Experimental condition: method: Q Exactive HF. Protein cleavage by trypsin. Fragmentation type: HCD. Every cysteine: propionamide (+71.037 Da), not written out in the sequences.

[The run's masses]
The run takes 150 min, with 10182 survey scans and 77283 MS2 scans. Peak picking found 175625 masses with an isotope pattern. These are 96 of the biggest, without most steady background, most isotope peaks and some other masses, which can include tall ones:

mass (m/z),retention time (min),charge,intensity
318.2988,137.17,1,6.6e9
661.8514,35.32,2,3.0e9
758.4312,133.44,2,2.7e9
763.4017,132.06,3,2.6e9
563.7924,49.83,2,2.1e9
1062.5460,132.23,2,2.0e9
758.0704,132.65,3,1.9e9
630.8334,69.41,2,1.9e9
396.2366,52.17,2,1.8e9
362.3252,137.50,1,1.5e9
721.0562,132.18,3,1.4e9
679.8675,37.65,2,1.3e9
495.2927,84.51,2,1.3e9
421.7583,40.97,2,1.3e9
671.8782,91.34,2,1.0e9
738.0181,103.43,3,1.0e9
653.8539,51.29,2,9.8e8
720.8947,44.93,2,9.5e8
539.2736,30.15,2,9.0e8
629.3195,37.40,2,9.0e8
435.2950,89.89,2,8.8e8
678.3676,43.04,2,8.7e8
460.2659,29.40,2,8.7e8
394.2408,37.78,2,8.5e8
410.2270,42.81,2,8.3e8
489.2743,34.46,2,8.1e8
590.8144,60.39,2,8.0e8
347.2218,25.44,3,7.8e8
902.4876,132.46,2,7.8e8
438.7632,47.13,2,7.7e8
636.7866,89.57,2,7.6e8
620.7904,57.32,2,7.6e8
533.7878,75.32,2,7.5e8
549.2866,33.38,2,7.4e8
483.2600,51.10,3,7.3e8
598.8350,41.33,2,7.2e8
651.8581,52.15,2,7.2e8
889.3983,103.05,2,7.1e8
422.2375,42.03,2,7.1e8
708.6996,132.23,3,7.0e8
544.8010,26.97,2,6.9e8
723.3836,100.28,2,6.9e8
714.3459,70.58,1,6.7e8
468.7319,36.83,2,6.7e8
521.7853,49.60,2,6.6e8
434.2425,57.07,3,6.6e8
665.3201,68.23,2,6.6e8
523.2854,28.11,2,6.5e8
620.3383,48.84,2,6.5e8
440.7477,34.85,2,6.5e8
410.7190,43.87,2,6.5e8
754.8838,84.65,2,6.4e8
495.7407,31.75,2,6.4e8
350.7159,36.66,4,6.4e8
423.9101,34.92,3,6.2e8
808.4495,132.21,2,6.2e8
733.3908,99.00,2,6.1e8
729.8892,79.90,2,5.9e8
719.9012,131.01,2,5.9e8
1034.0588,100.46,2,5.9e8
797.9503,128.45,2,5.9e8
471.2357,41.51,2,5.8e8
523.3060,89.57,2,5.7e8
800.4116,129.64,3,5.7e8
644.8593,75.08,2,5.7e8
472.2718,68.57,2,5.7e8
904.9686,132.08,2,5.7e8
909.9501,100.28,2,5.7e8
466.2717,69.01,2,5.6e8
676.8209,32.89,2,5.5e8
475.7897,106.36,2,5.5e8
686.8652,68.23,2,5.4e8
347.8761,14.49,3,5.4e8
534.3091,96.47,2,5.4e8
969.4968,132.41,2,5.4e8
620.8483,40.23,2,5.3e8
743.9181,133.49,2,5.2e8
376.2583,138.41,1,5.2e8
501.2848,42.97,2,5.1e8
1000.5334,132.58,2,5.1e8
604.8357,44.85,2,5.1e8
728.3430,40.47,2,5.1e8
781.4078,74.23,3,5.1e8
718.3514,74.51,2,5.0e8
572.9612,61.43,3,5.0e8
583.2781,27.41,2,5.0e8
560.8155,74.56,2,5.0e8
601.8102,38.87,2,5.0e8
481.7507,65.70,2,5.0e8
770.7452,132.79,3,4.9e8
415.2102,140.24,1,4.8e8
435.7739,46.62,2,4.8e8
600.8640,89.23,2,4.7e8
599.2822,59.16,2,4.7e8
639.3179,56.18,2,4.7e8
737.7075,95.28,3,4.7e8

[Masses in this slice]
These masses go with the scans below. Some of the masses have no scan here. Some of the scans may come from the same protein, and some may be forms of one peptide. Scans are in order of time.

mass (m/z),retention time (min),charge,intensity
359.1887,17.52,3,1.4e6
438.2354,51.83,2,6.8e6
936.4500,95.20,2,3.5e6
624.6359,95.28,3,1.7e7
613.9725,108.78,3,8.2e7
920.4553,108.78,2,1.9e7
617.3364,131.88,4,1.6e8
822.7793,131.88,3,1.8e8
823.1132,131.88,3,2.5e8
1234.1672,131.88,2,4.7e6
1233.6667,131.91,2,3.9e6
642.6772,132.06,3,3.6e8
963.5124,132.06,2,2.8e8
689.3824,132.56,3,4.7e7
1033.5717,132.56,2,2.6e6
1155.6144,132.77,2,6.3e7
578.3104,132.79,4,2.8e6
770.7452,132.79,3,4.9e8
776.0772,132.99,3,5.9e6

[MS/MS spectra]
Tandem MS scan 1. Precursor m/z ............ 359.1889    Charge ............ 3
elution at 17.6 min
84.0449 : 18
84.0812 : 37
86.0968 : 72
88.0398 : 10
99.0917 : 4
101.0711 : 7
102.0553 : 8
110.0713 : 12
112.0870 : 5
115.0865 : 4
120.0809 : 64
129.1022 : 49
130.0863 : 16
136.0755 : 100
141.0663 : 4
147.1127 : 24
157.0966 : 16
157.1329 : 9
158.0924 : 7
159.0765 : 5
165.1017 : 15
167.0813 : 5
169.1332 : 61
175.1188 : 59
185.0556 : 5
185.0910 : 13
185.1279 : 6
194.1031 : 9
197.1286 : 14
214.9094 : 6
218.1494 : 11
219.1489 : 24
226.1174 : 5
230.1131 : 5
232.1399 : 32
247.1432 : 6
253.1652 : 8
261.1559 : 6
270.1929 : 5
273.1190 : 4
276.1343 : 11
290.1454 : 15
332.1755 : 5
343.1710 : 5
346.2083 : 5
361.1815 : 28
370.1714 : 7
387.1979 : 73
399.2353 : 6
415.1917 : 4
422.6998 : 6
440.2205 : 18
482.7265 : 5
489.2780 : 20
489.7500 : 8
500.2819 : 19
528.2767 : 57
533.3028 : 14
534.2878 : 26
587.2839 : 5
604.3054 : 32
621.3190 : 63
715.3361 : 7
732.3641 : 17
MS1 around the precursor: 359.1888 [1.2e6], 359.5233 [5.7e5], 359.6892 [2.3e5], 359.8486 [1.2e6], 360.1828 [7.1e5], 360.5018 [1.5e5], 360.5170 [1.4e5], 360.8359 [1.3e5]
Assignments:
  175.1188 y1 +R
  232.1399 y2 +G
  361.1815 y3 +E
  489.2780 y4 +K
  604.3054 y5 +D
  732.3641 y6 +Q
  440.2205 y7 2+ +F
  489.7500 y8 2+ +V
  197.1286 b2 +PV
  587.2839 b5 +FQD
  158.0924 y1-NH3
  343.1710 y3-H2O
  715.3361 y6-NH3
  169.1332 a2
  84.0449 imm(E-H2O)
  84.0812 imm(K-NH3)
  88.0398 imm(D)
  101.0711 imm(Q)
  102.0553 imm(E)
  112.0870 imm(R-NH3)
  120.0809 imm(F)
Suggested sequence: PVFQDKEGR (prob. 99%)

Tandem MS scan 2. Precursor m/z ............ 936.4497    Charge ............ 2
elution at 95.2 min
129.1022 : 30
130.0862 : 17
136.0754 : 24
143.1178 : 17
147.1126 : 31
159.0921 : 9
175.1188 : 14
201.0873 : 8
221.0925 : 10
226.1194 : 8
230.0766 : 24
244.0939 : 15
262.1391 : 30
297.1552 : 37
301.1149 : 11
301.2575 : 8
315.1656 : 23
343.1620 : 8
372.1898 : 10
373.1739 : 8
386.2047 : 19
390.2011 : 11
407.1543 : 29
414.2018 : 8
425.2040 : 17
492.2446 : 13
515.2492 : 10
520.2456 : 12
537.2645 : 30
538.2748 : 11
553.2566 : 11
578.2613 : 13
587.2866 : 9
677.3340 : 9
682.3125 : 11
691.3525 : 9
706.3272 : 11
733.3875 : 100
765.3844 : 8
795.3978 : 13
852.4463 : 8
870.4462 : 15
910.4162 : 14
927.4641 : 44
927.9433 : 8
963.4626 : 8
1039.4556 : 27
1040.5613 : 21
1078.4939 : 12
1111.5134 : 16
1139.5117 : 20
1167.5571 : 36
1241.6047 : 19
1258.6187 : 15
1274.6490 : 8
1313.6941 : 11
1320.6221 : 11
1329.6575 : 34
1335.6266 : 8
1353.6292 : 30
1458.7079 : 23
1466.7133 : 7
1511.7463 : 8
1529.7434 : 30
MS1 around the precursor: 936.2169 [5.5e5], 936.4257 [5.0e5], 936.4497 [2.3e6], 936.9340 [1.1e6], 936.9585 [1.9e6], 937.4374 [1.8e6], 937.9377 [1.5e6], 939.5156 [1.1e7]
Assignments:
  147.1126 y1 +K
  262.1391 y2 +D
  390.2011 y3 +Q
  537.2645 y4 +F
  733.3875 y6 +PV
  870.4462 y7 +H
  927.4641 y8 +G
  1040.5613 y9 +L
  1258.6187 y10 +W[+31.9898]
  1329.6575 y11 +A
  1458.7079 y12 +E
  1529.7434 y13 +A
  765.3844 y13 2+
  230.0766 b3 +GDG
  343.1620 b4 +I
  414.2018 b5 +A
  1139.5117 b11
  1335.6266 b13 +PV
  129.1022 y1-H2O
  130.0862 y1-NH3
  372.1898 y3-H2O
  373.1739 y3-NH3
  520.2456 y4-NH3
  852.4463 y7-H2O
  1241.6047 y10-NH3
  1511.7463 y13-H2O
  315.1656 a4
  386.2047 a5
  1111.5134 a11
  927.9433 precursor-NH3 2+
  201.0873 internal AE
  244.0939 internal QD
  159.0921 imm(W)
Suggested sequence: GDGIAEAW[+31.9898]LGHPVFQDK (prob. 90%)

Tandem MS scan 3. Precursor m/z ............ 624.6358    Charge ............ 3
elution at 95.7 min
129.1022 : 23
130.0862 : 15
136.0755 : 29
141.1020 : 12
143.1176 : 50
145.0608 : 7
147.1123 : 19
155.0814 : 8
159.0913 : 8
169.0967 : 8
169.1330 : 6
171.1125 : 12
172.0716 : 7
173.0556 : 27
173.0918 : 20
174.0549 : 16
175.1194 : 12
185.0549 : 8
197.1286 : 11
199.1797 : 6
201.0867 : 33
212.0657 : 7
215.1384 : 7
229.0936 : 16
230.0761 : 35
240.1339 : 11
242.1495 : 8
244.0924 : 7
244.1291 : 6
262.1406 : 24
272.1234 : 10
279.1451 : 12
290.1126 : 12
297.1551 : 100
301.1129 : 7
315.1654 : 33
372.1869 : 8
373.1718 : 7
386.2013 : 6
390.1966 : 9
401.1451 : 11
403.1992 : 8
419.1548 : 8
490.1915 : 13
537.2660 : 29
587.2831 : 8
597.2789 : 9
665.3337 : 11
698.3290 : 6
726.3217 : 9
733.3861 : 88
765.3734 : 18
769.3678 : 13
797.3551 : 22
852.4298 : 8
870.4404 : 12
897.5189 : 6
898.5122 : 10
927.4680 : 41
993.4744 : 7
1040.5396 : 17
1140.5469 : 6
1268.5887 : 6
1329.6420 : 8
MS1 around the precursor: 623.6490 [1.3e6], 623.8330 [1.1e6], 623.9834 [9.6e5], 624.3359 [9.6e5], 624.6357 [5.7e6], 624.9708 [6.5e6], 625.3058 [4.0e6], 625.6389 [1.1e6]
The same neutral mass as scan 2, at another charge and at about the same time. Recurring here: that scan's y3, y4, y6, y7, y8, y9, y11 and y13 2+.
Assignments:
  147.1123 y1 +K
  262.1406 y2 +D
  390.1966 y3 +Q
  537.2660 y4 +F
  733.3861 y6 +PV
  870.4404 y7 +H
  927.4680 y8 +G
  1040.5396 y9 +L
  1329.6420 y11 +AW[+31.9898]
  665.3337 y11 2+
  765.3734 y13 2+ +AE
  173.0556 b2 +GD
  230.0761 b3 +G
  129.1022 y1-H2O
  130.0862 y1-NH3
  244.1291 y2-H2O
  372.1869 y3-H2O
  373.1718 y3-NH3
  852.4298 y7-H2O
  212.0657 b3-H2O
  145.0608 a2
  143.1176 internal GI-CO
  169.1330 internal PV-CO
  171.1125 internal GI
  173.0918 internal AE-CO
  197.1286 internal PV
  201.0867 internal AE
  242.1495 internal GIA
  244.0924 internal QD
  272.1234 internal AEA
  290.1126 internal AW[+31.9898]
  401.1451 internal EAW[+31.9898]-H2O
  403.1992 internal AW[+31.9898]L
  419.1548 internal EAW[+31.9898]
  490.1915 internal AEAW[+31.9898]
  587.2831 internal PVFQD
  159.0913 imm(W)
Suggested sequence: GDGIAEAW[+31.9898]LGHPVFQDK (prob. 85%); or other (prob. 15%)

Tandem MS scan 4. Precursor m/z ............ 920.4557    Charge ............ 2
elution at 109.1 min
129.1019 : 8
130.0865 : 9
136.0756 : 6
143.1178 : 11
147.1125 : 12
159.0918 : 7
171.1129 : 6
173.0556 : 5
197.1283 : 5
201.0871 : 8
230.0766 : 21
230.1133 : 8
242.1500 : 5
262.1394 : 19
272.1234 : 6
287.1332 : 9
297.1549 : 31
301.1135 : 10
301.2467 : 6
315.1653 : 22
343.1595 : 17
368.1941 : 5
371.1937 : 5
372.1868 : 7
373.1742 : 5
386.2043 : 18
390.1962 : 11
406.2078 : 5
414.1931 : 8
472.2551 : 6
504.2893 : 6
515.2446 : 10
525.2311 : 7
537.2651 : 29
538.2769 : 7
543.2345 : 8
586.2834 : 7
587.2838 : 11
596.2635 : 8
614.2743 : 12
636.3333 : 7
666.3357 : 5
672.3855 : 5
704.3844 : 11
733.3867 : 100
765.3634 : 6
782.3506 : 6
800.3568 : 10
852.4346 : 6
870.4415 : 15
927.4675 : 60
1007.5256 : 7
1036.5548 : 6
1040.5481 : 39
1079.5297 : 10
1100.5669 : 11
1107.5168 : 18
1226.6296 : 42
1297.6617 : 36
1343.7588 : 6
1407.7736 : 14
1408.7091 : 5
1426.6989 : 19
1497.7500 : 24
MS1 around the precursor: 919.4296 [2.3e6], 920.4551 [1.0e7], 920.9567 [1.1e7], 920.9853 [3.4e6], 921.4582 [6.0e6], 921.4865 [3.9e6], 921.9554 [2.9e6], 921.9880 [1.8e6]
Compared with scan 2, this peptide measures about 31.99 Da lighter. Shared peaks include scan 2's y1, y2, y3, y4, y6, y7, y8 and y9. Moved by the same mass: that scan's b11 to 1107.5168, y10 to 1226.6296, y11 to 1297.6617, y12 to 1426.6989, y13 to 1497.7500.
Assignments:
  147.1125 y1 +K
  262.1394 y2 +D
  390.1962 y3 +Q
  537.2651 y4 +F
  636.3333 y5 +V
  733.3867 y6 +P
  870.4415 y7 +H
  927.4675 y8 +G
  1040.5481 y9 +L
  1226.6296 y10 +W
  1297.6617 y11 +A
  1426.6989 y12 +E
  1497.7500 y13 +A
  173.0556 b2 +GD
  230.0766 b3 +G
  343.1595 b4 +I
  414.1931 b5 +A
  543.2345 b6 +E
  614.2743 b7 +A
  800.3568 b8 +W
  1107.5168 b11 +LGH
  129.1019 y1-H2O
  130.0865 y1-NH3
  372.1868 y3-H2O
  373.1742 y3-NH3
  852.4346 y7-H2O
  1408.7091 y12-H2O
  525.2311 b6-H2O
  596.2635 b7-H2O
  782.3506 b8-H2O
  315.1653 a4
  386.2043 a5
  515.2446 a6
  586.2834 a7
  1079.5297 a11
  143.1178 internal GI-CO
  171.1129 internal GI
  197.1283 internal PV
  201.0871 internal AE
  242.1500 internal GIA
  272.1234 internal AEA
  371.1937 internal GIAE
  472.2551 internal PVFQ
  587.2838 internal PVFQD
  159.0918 imm(W)
Suggested sequence: GDGIAEAWLGHPVFQDK (prob. 99%)

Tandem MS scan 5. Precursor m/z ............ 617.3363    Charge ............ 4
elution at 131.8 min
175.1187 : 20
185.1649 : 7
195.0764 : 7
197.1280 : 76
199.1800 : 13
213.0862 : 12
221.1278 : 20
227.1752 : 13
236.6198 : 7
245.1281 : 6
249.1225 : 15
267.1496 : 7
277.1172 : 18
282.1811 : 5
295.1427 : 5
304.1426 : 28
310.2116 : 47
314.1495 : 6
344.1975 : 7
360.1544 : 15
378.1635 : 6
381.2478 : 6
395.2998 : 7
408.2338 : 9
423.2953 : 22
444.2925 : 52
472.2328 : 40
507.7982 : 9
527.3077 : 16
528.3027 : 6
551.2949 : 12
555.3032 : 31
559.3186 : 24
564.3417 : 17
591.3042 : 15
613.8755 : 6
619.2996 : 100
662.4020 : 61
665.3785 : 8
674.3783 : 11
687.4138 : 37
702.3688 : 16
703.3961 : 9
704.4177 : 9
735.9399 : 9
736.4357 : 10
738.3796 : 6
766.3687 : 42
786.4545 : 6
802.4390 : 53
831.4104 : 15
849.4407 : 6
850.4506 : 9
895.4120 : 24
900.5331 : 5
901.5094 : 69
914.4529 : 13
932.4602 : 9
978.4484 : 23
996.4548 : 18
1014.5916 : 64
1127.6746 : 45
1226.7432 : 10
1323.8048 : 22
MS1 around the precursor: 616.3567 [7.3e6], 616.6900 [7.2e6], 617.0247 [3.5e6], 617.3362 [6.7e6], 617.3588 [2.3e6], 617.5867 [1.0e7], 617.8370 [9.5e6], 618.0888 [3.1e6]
Assignments:
  175.1187 y1 +R
  444.2925 y4 +GIV
  559.3186 y5 +D
  687.4138 y6 +K
  802.4390 y7 +D
  901.5094 y8 +V
  1014.5916 y9 +L
  507.7982 y9 2+
  1127.6746 y10 +I
  564.3417 y10 2+
  1226.7432 y11 +V
  613.8755 y11 2+
  1323.8048 y12 +P
  662.4020 y12 2+
  735.9399 y13 2+ +F
  786.4545 y14 2+ +T
  304.1426 b2 +RM[+15.9949]
  472.2328 b4 +PA
  236.6198 b4 2+
  619.2996 b5 +F
  766.3687 b6 +F
  895.4120 b7 +E
  996.4548 b8 +T
  408.2338 b4-CH4SO
  555.3032 b5-CH4SO
  702.3688 b6-CH4SO
  831.4104 b7-CH4SO
  932.4602 b8-CH4SO
  978.4484 b8-H2O
  591.3042 a5
  197.1280 internal PV
  199.1800 internal IL-CO
  221.1278 internal TF-CO
  227.1752 internal IL
  245.1281 internal FP
  249.1225 internal TF
  267.1496 internal FF-CO
  277.1172 internal FE
  295.1427 internal FF
  310.2116 internal PVI
  344.1975 internal FPV
  360.1544 internal FET-H2O
  378.1635 internal FET
  423.2953 internal PVIL
  736.4357 y13 2+ isotope
Suggested sequence: RM[+15.9949]PAFFETFPVILVDKDGIVR (prob. 99%)

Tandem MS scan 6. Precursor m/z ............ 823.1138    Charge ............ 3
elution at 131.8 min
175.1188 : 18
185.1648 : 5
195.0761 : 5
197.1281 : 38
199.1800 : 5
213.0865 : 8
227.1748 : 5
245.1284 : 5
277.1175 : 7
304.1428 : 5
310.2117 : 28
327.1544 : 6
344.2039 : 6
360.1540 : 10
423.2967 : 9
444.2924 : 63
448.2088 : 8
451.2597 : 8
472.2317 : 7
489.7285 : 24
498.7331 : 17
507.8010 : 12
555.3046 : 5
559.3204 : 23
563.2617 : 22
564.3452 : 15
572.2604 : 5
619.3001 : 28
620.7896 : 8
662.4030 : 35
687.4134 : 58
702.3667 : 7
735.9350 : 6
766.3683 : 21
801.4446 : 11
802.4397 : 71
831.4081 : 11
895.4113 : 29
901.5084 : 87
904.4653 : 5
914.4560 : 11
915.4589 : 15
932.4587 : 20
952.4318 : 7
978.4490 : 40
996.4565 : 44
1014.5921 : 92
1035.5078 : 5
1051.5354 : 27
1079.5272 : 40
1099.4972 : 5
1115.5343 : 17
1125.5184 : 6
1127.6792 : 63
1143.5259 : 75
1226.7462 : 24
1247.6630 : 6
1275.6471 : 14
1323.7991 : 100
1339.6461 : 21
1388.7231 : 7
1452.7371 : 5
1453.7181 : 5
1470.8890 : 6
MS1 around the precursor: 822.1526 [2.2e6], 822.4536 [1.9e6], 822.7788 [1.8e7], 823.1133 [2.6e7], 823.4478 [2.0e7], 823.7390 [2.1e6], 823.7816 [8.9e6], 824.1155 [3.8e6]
Assignments:
  175.1188 y1 +R
  444.2924 y4 +GIV
  559.3204 y5 +D
  687.4134 y6 +K
  802.4397 y7 +D
  901.5084 y8 +V
  451.2597 y8 2+
  1014.5921 y9 +L
  507.8010 y9 2+
  1127.6792 y10 +I
  564.3452 y10 2+
  1226.7462 y11 +V
  1323.7991 y12 +P
  662.4030 y12 2+
  735.9350 y13 2+ +F
  304.1428 b2 +RM[+15.9949]
  472.2317 b4 +PA
  619.3001 b5 +F
  766.3683 b6 +F
  895.4113 b7 +E
  448.2088 b7 2+
  996.4565 b8 +T
  498.7331 b8 2+
  1143.5259 b9 +F
  620.7896 b10 2+ +P
  1339.6461 b11 +V
  1452.7371 b12 +I
  555.3046 b5-CH4SO
  702.3667 b6-CH4SO
  831.4081 b7-CH4SO
  932.4587 b8-CH4SO
  978.4490 b8-H2O
  489.7285 b8-H2O 2+
  1079.5272 b9-CH4SO
  1125.5184 b9-H2O
  563.2617 b9-H2O 2+
  1275.6471 b11-CH4SO
  1115.5343 a9
  801.4446 precursor-CH4SO 3+
  197.1281 internal PV
  199.1800 internal IL-CO
  227.1748 internal IL
  245.1284 internal FP
  277.1175 internal FE
  310.2117 internal PVI
  423.2967 internal PVIL
Suggested sequence: RM[+15.9949]PAFFETFPVILVDKDGIVR as its M+1 isotope (prob. 98%)

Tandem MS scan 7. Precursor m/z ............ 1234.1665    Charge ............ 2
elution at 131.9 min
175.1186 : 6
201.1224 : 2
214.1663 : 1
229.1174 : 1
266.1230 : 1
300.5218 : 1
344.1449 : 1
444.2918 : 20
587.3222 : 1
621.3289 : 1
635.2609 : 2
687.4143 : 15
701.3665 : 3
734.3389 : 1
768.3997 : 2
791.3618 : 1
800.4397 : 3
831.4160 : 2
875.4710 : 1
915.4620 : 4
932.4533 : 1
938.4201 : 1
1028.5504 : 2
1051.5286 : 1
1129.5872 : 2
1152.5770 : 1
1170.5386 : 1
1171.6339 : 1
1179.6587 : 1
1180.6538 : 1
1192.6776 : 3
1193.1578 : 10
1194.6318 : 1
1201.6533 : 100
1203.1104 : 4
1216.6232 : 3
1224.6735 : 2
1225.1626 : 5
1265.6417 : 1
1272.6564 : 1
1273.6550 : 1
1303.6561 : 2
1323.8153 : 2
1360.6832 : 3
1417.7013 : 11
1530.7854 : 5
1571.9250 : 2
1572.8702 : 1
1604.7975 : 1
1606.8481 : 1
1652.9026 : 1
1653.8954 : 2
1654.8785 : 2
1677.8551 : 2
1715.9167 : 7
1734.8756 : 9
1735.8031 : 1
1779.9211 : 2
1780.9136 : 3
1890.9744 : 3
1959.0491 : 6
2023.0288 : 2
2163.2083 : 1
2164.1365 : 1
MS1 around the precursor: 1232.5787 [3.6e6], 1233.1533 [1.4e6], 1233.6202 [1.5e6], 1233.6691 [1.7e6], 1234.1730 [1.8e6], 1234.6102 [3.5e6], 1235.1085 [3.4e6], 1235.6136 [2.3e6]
Assignments:
  175.1186 y1 +R
  444.2918 y4 +GIV
  687.4143 y6 +KD
  1323.8153 y12
  1571.9250 y14 +TF
  2163.2083 y19
  1779.9211 b15
  2023.0288 b17 +KD
  831.4160 b7-CH4SO
  1715.9167 b15-CH4SO
  1890.9744 b16-NH3
  1959.0491 b17-CH4SO
  1224.6735 precursor-H2O 2+
  1225.1626 precursor-NH3 2+
  1780.9136 b15 isotope
Suggested sequence: RM[+15.9949]PAFFETFPVILVDKDGIVR as its M+1 isotope (prob. 70%); or other (prob. 30%)

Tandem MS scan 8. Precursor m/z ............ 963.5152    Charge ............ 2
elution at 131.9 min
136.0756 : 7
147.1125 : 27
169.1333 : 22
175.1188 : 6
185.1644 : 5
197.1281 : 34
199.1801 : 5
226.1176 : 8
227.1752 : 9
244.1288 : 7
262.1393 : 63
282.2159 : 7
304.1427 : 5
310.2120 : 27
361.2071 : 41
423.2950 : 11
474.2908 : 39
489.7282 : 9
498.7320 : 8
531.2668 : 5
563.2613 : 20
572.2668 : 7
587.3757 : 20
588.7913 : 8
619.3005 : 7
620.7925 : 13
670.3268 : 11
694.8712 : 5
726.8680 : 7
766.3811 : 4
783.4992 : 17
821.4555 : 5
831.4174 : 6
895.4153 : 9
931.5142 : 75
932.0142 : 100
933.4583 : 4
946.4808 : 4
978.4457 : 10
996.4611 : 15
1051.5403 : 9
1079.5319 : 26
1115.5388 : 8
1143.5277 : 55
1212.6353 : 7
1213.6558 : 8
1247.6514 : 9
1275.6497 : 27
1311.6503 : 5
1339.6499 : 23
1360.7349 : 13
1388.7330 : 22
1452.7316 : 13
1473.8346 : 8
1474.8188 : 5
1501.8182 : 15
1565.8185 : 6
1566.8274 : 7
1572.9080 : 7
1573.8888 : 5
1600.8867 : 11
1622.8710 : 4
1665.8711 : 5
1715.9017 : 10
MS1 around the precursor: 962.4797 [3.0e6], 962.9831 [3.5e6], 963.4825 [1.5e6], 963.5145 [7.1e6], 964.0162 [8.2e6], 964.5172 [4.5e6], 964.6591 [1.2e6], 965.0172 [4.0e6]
Against scan 5, the neutral mass is about 540.30 Da lighter. Shared peaks include that scan's b2, b5, b7 and b8. Moved by the same mass: that scan's y6 to 147.1125 (y1 here), y7 to 262.1393 (y2 here), y8 to 361.2071 (y3 here), y9 to 474.2908 (y4 here), y10 to 587.3757 (y5 here).
Assignments:
  147.1125 y1 +K
  262.1393 y2 +D
  361.2071 y3 +V
  474.2908 y4 +L
  587.3757 y5 +I
  783.4992 y7 +PV
  1622.8710 y14
  304.1427 b2 +RM[+15.9949]
  619.3005 b5 +PAF
  895.4153 b7 +FE
  996.4611 b8 +T
  498.7320 b8 2+
  1143.5277 b9 +F
  572.2668 b9 2+
  620.7925 b10 2+ +P
  1339.6499 b11 +V
  670.3268 b11 2+
  1452.7316 b12 +I
  726.8680 b12 2+
  1565.8185 b13 +L
  244.1288 y2-H2O
  831.4174 b7-CH4SO
  978.4457 b8-H2O
  489.7282 b8-H2O 2+
  1079.5319 b9-CH4SO
  563.2613 b9-H2O 2+
  1275.6497 b11-CH4SO
  1388.7330 b12-CH4SO
  1501.8182 b13-CH4SO
  1600.8867 b14-CH4SO
  1715.9017 b15-CH4SO
  1115.5388 a9
  1311.6503 a11
  931.5142 precursor-CH4SO 2+
  169.1333 internal PV-CO
  197.1281 internal PV
  199.1801 internal IL-CO
  227.1752 internal IL
  310.2120 internal PVI
  423.2950 internal PVIL
  932.0142 precursor-CH4SO 2+ isotope
  1566.8274 b13 isotope
Suggested sequence: RM[+15.9949]PAFFETFPVILVDK (prob. 99%)

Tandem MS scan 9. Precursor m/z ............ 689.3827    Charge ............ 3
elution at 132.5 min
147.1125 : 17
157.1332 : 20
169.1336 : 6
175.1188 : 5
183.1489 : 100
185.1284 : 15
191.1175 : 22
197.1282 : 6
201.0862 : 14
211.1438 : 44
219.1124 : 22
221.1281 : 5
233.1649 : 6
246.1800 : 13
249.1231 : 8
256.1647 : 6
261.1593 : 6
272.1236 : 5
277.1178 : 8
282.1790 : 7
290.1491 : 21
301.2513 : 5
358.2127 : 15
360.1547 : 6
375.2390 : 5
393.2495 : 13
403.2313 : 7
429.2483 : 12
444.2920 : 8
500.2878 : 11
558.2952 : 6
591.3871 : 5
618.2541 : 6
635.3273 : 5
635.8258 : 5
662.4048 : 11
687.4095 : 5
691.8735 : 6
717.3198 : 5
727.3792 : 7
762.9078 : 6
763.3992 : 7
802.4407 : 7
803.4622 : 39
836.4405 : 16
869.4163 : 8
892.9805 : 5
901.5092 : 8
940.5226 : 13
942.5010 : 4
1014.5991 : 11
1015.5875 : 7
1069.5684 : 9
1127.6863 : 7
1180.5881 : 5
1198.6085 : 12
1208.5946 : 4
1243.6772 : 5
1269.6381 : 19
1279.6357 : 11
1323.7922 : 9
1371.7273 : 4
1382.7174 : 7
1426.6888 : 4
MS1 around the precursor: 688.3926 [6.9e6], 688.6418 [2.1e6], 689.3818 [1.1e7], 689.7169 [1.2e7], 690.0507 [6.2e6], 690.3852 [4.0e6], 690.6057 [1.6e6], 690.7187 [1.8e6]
Compared with scan 5, the neutral mass is about 400.19 Da lighter. Shared peaks include that scan's y4, y6, y7, y8, y9, y10, y12 and y12 2+. Moved by the same mass: scan 5's b5 to 219.1124 (b2 here).
Assignments:
  175.1188 y1 +R
  444.2920 y4 +GIV
  687.4095 y6 +KD
  802.4407 y7 +D
  901.5092 y8 +V
  1014.5991 y9 +L
  1127.6863 y10 +I
  1323.7922 y12 +PV
  662.4048 y12 2+
  219.1124 b2 +AF
  191.1175 a2
Suggested sequence: AFFETFPVILVDKDGIVR (prob. 99%)

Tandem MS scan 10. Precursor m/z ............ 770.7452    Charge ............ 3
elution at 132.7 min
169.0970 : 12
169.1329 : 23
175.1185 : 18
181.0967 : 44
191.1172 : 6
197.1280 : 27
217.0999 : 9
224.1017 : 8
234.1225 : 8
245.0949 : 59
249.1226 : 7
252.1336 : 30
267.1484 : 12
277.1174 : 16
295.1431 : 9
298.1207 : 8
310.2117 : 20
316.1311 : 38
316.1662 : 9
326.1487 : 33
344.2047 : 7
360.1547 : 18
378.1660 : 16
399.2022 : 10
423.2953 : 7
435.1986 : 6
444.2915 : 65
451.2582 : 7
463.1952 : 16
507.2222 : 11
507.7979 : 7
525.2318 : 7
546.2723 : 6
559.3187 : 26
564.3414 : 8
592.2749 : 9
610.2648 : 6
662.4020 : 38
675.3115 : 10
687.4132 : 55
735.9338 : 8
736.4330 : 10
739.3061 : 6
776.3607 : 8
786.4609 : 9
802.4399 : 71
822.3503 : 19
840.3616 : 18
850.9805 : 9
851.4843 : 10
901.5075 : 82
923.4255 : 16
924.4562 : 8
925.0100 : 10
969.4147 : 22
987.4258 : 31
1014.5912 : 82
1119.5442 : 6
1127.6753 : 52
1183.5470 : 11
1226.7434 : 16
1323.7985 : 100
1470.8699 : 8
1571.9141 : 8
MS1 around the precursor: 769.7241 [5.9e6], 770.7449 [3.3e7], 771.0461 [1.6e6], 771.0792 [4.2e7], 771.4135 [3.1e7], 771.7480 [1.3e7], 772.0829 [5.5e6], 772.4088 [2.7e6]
Against scan 5, this peptide measures about 156.10 Da lighter. Recurring here: scan 5's y9 2+, y10, y10 2+, y11, y12, y12 2+, y13 2+ and y14 2+. Shifted by that mass: scan 5's b4 to 316.1311 (b3 here), b5 to 463.1952 (b4 here), b6 to 610.2648 (b5 here), b7 to 739.3061 (b6 here), b8 to 840.3616 (b7 here).
Assignments:
  175.1185 y1 +R
  444.2915 y4 +GIV
  559.3187 y5 +D
  687.4132 y6 +K
  802.4399 y7 +D
  901.5075 y8 +V
  451.2582 y8 2+
  1014.5912 y9 +L
  507.7979 y9 2+
  1127.6753 y10 +I
  564.3414 y10 2+
  1226.7434 y11 +V
  1323.7985 y12 +P
  662.4020 y12 2+
  1470.8699 y13 +F
  735.9338 y13 2+
  1571.9141 y14 +T
  786.4609 y14 2+
  850.9805 y15 2+ +E
  245.0949 b2 +M[+15.9949]P
  316.1311 b3 +A
  463.1952 b4 +F
  610.2648 b5 +F
  739.3061 b6 +E
  840.3616 b7 +T
  987.4258 b8 +F
  1183.5470 b10 +PV
  181.0967 b2-CH4SO
  252.1336 b3-CH4SO
  298.1207 b3-H2O
  399.2022 b4-CH4SO
  546.2723 b5-CH4SO
  675.3115 b6-CH4SO
  776.3607 b7-CH4SO
  822.3503 b7-H2O
  923.4255 b8-CH4SO
  969.4147 b8-H2O
  1119.5442 b10-CH4SO
  217.0999 a2
  169.0970 internal PA
  169.1329 internal PV-CO
  197.1280 internal PV
  249.1226 internal TF
  267.1484 internal FF-CO
  277.1174 internal FE
  295.1431 internal FF
  310.2117 internal PVI
  316.1662 internal PAF
  360.1547 internal FET-H2O
  378.1660 internal FET
  423.2953 internal PVIL
  525.2318 internal FFET
  592.2749 internal PAFFE
  736.4330 y13 2+ isotope
  851.4843 y15 2+ isotope
Suggested sequence: M[+15.9949]PAFFETFPVILVDKDGIVR (prob. 98%)

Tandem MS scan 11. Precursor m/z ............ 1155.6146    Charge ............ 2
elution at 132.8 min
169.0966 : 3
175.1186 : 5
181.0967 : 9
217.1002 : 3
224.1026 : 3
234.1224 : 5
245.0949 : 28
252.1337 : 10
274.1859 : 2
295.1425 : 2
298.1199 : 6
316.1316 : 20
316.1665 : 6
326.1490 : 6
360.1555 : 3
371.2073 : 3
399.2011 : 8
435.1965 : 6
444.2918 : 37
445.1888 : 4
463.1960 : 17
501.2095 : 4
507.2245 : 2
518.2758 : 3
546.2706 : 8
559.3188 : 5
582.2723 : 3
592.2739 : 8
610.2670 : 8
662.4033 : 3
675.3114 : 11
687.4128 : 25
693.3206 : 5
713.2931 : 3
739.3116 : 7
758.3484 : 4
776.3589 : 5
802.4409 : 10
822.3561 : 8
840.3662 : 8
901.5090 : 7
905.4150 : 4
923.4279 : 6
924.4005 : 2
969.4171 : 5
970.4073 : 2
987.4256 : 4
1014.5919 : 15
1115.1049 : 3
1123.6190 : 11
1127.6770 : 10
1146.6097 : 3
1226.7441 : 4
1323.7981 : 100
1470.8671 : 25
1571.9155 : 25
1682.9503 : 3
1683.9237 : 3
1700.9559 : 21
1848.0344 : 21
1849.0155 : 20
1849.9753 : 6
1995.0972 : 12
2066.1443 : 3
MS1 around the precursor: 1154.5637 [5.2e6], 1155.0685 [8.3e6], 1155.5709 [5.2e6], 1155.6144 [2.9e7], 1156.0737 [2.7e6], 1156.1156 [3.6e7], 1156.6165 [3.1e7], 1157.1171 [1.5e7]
Same neutral mass as scan 10, in a different charge state and at about the same time. The peaks in common include that scan's y8, y9, y10, y11, y12, y12 2+, y13 and y14.
Assignments:
  175.1186 y1 +R
  274.1859 y2 +V
  444.2918 y4 +GI
  559.3188 y5 +D
  687.4128 y6 +K
  802.4409 y7 +D
  901.5090 y8 +V
  1014.5919 y9 +L
  1127.6770 y10 +I
  1226.7441 y11 +V
  1323.7981 y12 +P
  662.4033 y12 2+
  1470.8671 y13 +F
  1571.9155 y14 +T
  1700.9559 y15 +E
  1848.0344 y16 +F
  1995.0972 y17 +F
  2066.1443 y18 +A
  245.0949 b2 +M[+15.9949]P
  316.1316 b3 +A
  463.1960 b4 +F
  610.2670 b5 +F
  739.3116 b6 +E
  840.3662 b7 +T
  987.4256 b8 +F
  1682.9503 y15-H2O
  1683.9237 y15-NH3
  181.0967 b2-CH4SO
  252.1337 b3-CH4SO
  298.1199 b3-H2O
  399.2011 b4-CH4SO
  445.1888 b4-H2O
  546.2706 b5-CH4SO
  675.3114 b6-CH4SO
  776.3589 b7-CH4SO
  822.3561 b7-H2O
  923.4279 b8-CH4SO
  969.4171 b8-H2O
  217.1002 a2
  582.2723 a5
  1123.6190 precursor-CH4SO 2+
  1146.6097 precursor-H2O 2+
  169.0966 internal PA
  295.1425 internal FF
  316.1665 internal PAF
  592.2739 internal PAFFE
  693.3206 internal PAFFET
Suggested sequence: M[+15.9949]PAFFETFPVILVDKDGIVR (prob. 99%)

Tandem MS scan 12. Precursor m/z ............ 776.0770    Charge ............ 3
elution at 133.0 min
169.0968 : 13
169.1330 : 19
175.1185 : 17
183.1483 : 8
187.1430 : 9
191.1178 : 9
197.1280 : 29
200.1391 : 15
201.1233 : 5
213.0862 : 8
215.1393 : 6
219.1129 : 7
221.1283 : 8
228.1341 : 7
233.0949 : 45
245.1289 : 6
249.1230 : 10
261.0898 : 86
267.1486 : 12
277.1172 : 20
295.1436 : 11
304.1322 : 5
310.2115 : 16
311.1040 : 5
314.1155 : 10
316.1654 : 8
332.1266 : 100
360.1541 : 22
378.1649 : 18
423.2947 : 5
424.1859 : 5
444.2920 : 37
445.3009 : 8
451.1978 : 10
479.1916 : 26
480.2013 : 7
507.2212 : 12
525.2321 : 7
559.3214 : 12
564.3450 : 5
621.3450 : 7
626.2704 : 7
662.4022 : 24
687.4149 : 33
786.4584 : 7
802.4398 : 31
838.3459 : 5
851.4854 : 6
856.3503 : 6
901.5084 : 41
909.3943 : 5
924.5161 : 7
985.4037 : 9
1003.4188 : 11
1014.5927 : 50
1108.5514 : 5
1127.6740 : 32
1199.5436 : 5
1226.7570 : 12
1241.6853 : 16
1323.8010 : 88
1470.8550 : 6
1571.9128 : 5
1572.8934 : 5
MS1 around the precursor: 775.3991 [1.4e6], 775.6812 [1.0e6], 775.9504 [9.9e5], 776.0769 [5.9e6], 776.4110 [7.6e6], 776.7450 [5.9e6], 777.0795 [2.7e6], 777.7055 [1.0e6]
Against scan 11, the neutral mass is about 15.99 Da heavier. Recurring here: that scan's y8, y9, y10, y11, y12, y12 2+, y13 and y14. Moved by the same mass: that scan's b2 to 261.0898, b3 to 332.1266, b4 to 479.1916, b5 to 626.2704, b7 to 856.3503.
Assignments:
  175.1185 y1 +R
  444.2920 y4 +GIV
  559.3214 y5 +D
  687.4149 y6 +K
  802.4398 y7 +D
  901.5084 y8 +V
  1014.5927 y9 +L
  1127.6740 y10 +I
  564.3450 y10 2+
  1226.7570 y11 +V
  1323.8010 y12 +P
  662.4022 y12 2+
  1470.8550 y13 +F
  1571.9128 y14 +T
  786.4584 y14 2+
  924.5161 y16 2+ +FE
  261.0898 b2 +M[+15.9949]P[+15.9949]
  332.1266 b3 +A
  479.1916 b4 +F
  626.2704 b5 +F
  856.3503 b7 +ET
  1003.4188 b8 +F
  1199.5436 b10 +PV
  314.1155 b3-H2O
  838.3459 b7-H2O
  985.4037 b8-H2O
  233.0949 a2
  304.1322 a3
  451.1978 a4
  169.1330 internal PV-CO
  191.1178 internal AF-CO
  197.1280 internal PV
  219.1129 internal AF
  221.1283 internal TF-CO
  245.1289 internal FP
  249.1230 internal TF
  267.1486 internal FF-CO
  277.1172 internal FE
  295.1436 internal FF
  310.2115 internal PVI
  360.1541 internal FET-H2O
  378.1649 internal FET
  423.2947 internal PVIL
  424.1859 internal FFE
  525.2321 internal FFET
Suggested sequence: M[+15.9949]P[+15.9949]AFFETFPVILVDKDGIVR (prob. 90%)

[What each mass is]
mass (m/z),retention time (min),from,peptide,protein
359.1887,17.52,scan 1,PVFQDKEGR,psbB
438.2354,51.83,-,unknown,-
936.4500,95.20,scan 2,GDGIAEAW[+31.9898]LGHPVFQDK,psbB
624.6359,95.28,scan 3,GDGIAEAW[+31.9898]LGHPVFQDK,psbB
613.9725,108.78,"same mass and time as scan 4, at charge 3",GDGIAEAWLGHPVFQDK,psbB
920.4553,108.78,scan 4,GDGIAEAWLGHPVFQDK,psbB
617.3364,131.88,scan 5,RM[+15.9949]PAFFETFPVILVDKDGIVR,psbB
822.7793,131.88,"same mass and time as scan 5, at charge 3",RM[+15.9949]PAFFETFPVILVDKDGIVR,psbB
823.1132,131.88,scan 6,RM[+15.9949]PAFFETFPVILVDKDGIVR as its M+1 isotope,psbB
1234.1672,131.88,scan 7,RM[+15.9949]PAFFETFPVILVDKDGIVR as its M+1 isotope (uncertain),"psbB, if the peptide is right"
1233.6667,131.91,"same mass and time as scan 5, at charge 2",RM[+15.9949]PAFFETFPVILVDKDGIVR,psbB
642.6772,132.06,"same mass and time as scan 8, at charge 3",RM[+15.9949]PAFFETFPVILVDK,psbB
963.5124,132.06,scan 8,RM[+15.9949]PAFFETFPVILVDK,psbB
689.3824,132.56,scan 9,AFFETFPVILVDKDGIVR,psbB
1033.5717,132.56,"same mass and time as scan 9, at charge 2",AFFETFPVILVDKDGIVR,psbB
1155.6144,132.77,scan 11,M[+15.9949]PAFFETFPVILVDKDGIVR,psbB
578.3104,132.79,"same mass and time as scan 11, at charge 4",M[+15.9949]PAFFETFPVILVDKDGIVR,psbB
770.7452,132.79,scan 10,M[+15.9949]PAFFETFPVILVDKDGIVR,psbB
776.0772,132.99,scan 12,M[+15.9949]P[+15.9949]AFFETFPVILVDKDGIVR,psbB

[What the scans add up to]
- Scans 1, 2, 3, 4, 5, 6, 8, 9, 10, 11 and 12: 6 peptides of Photosystem II CP47 reaction center protein (psbB, G9FIA1, Phaeocystis antarctica). These scans cover residues 333-352 and 358-378 of its 509 residues. Scan 7 may belong here too.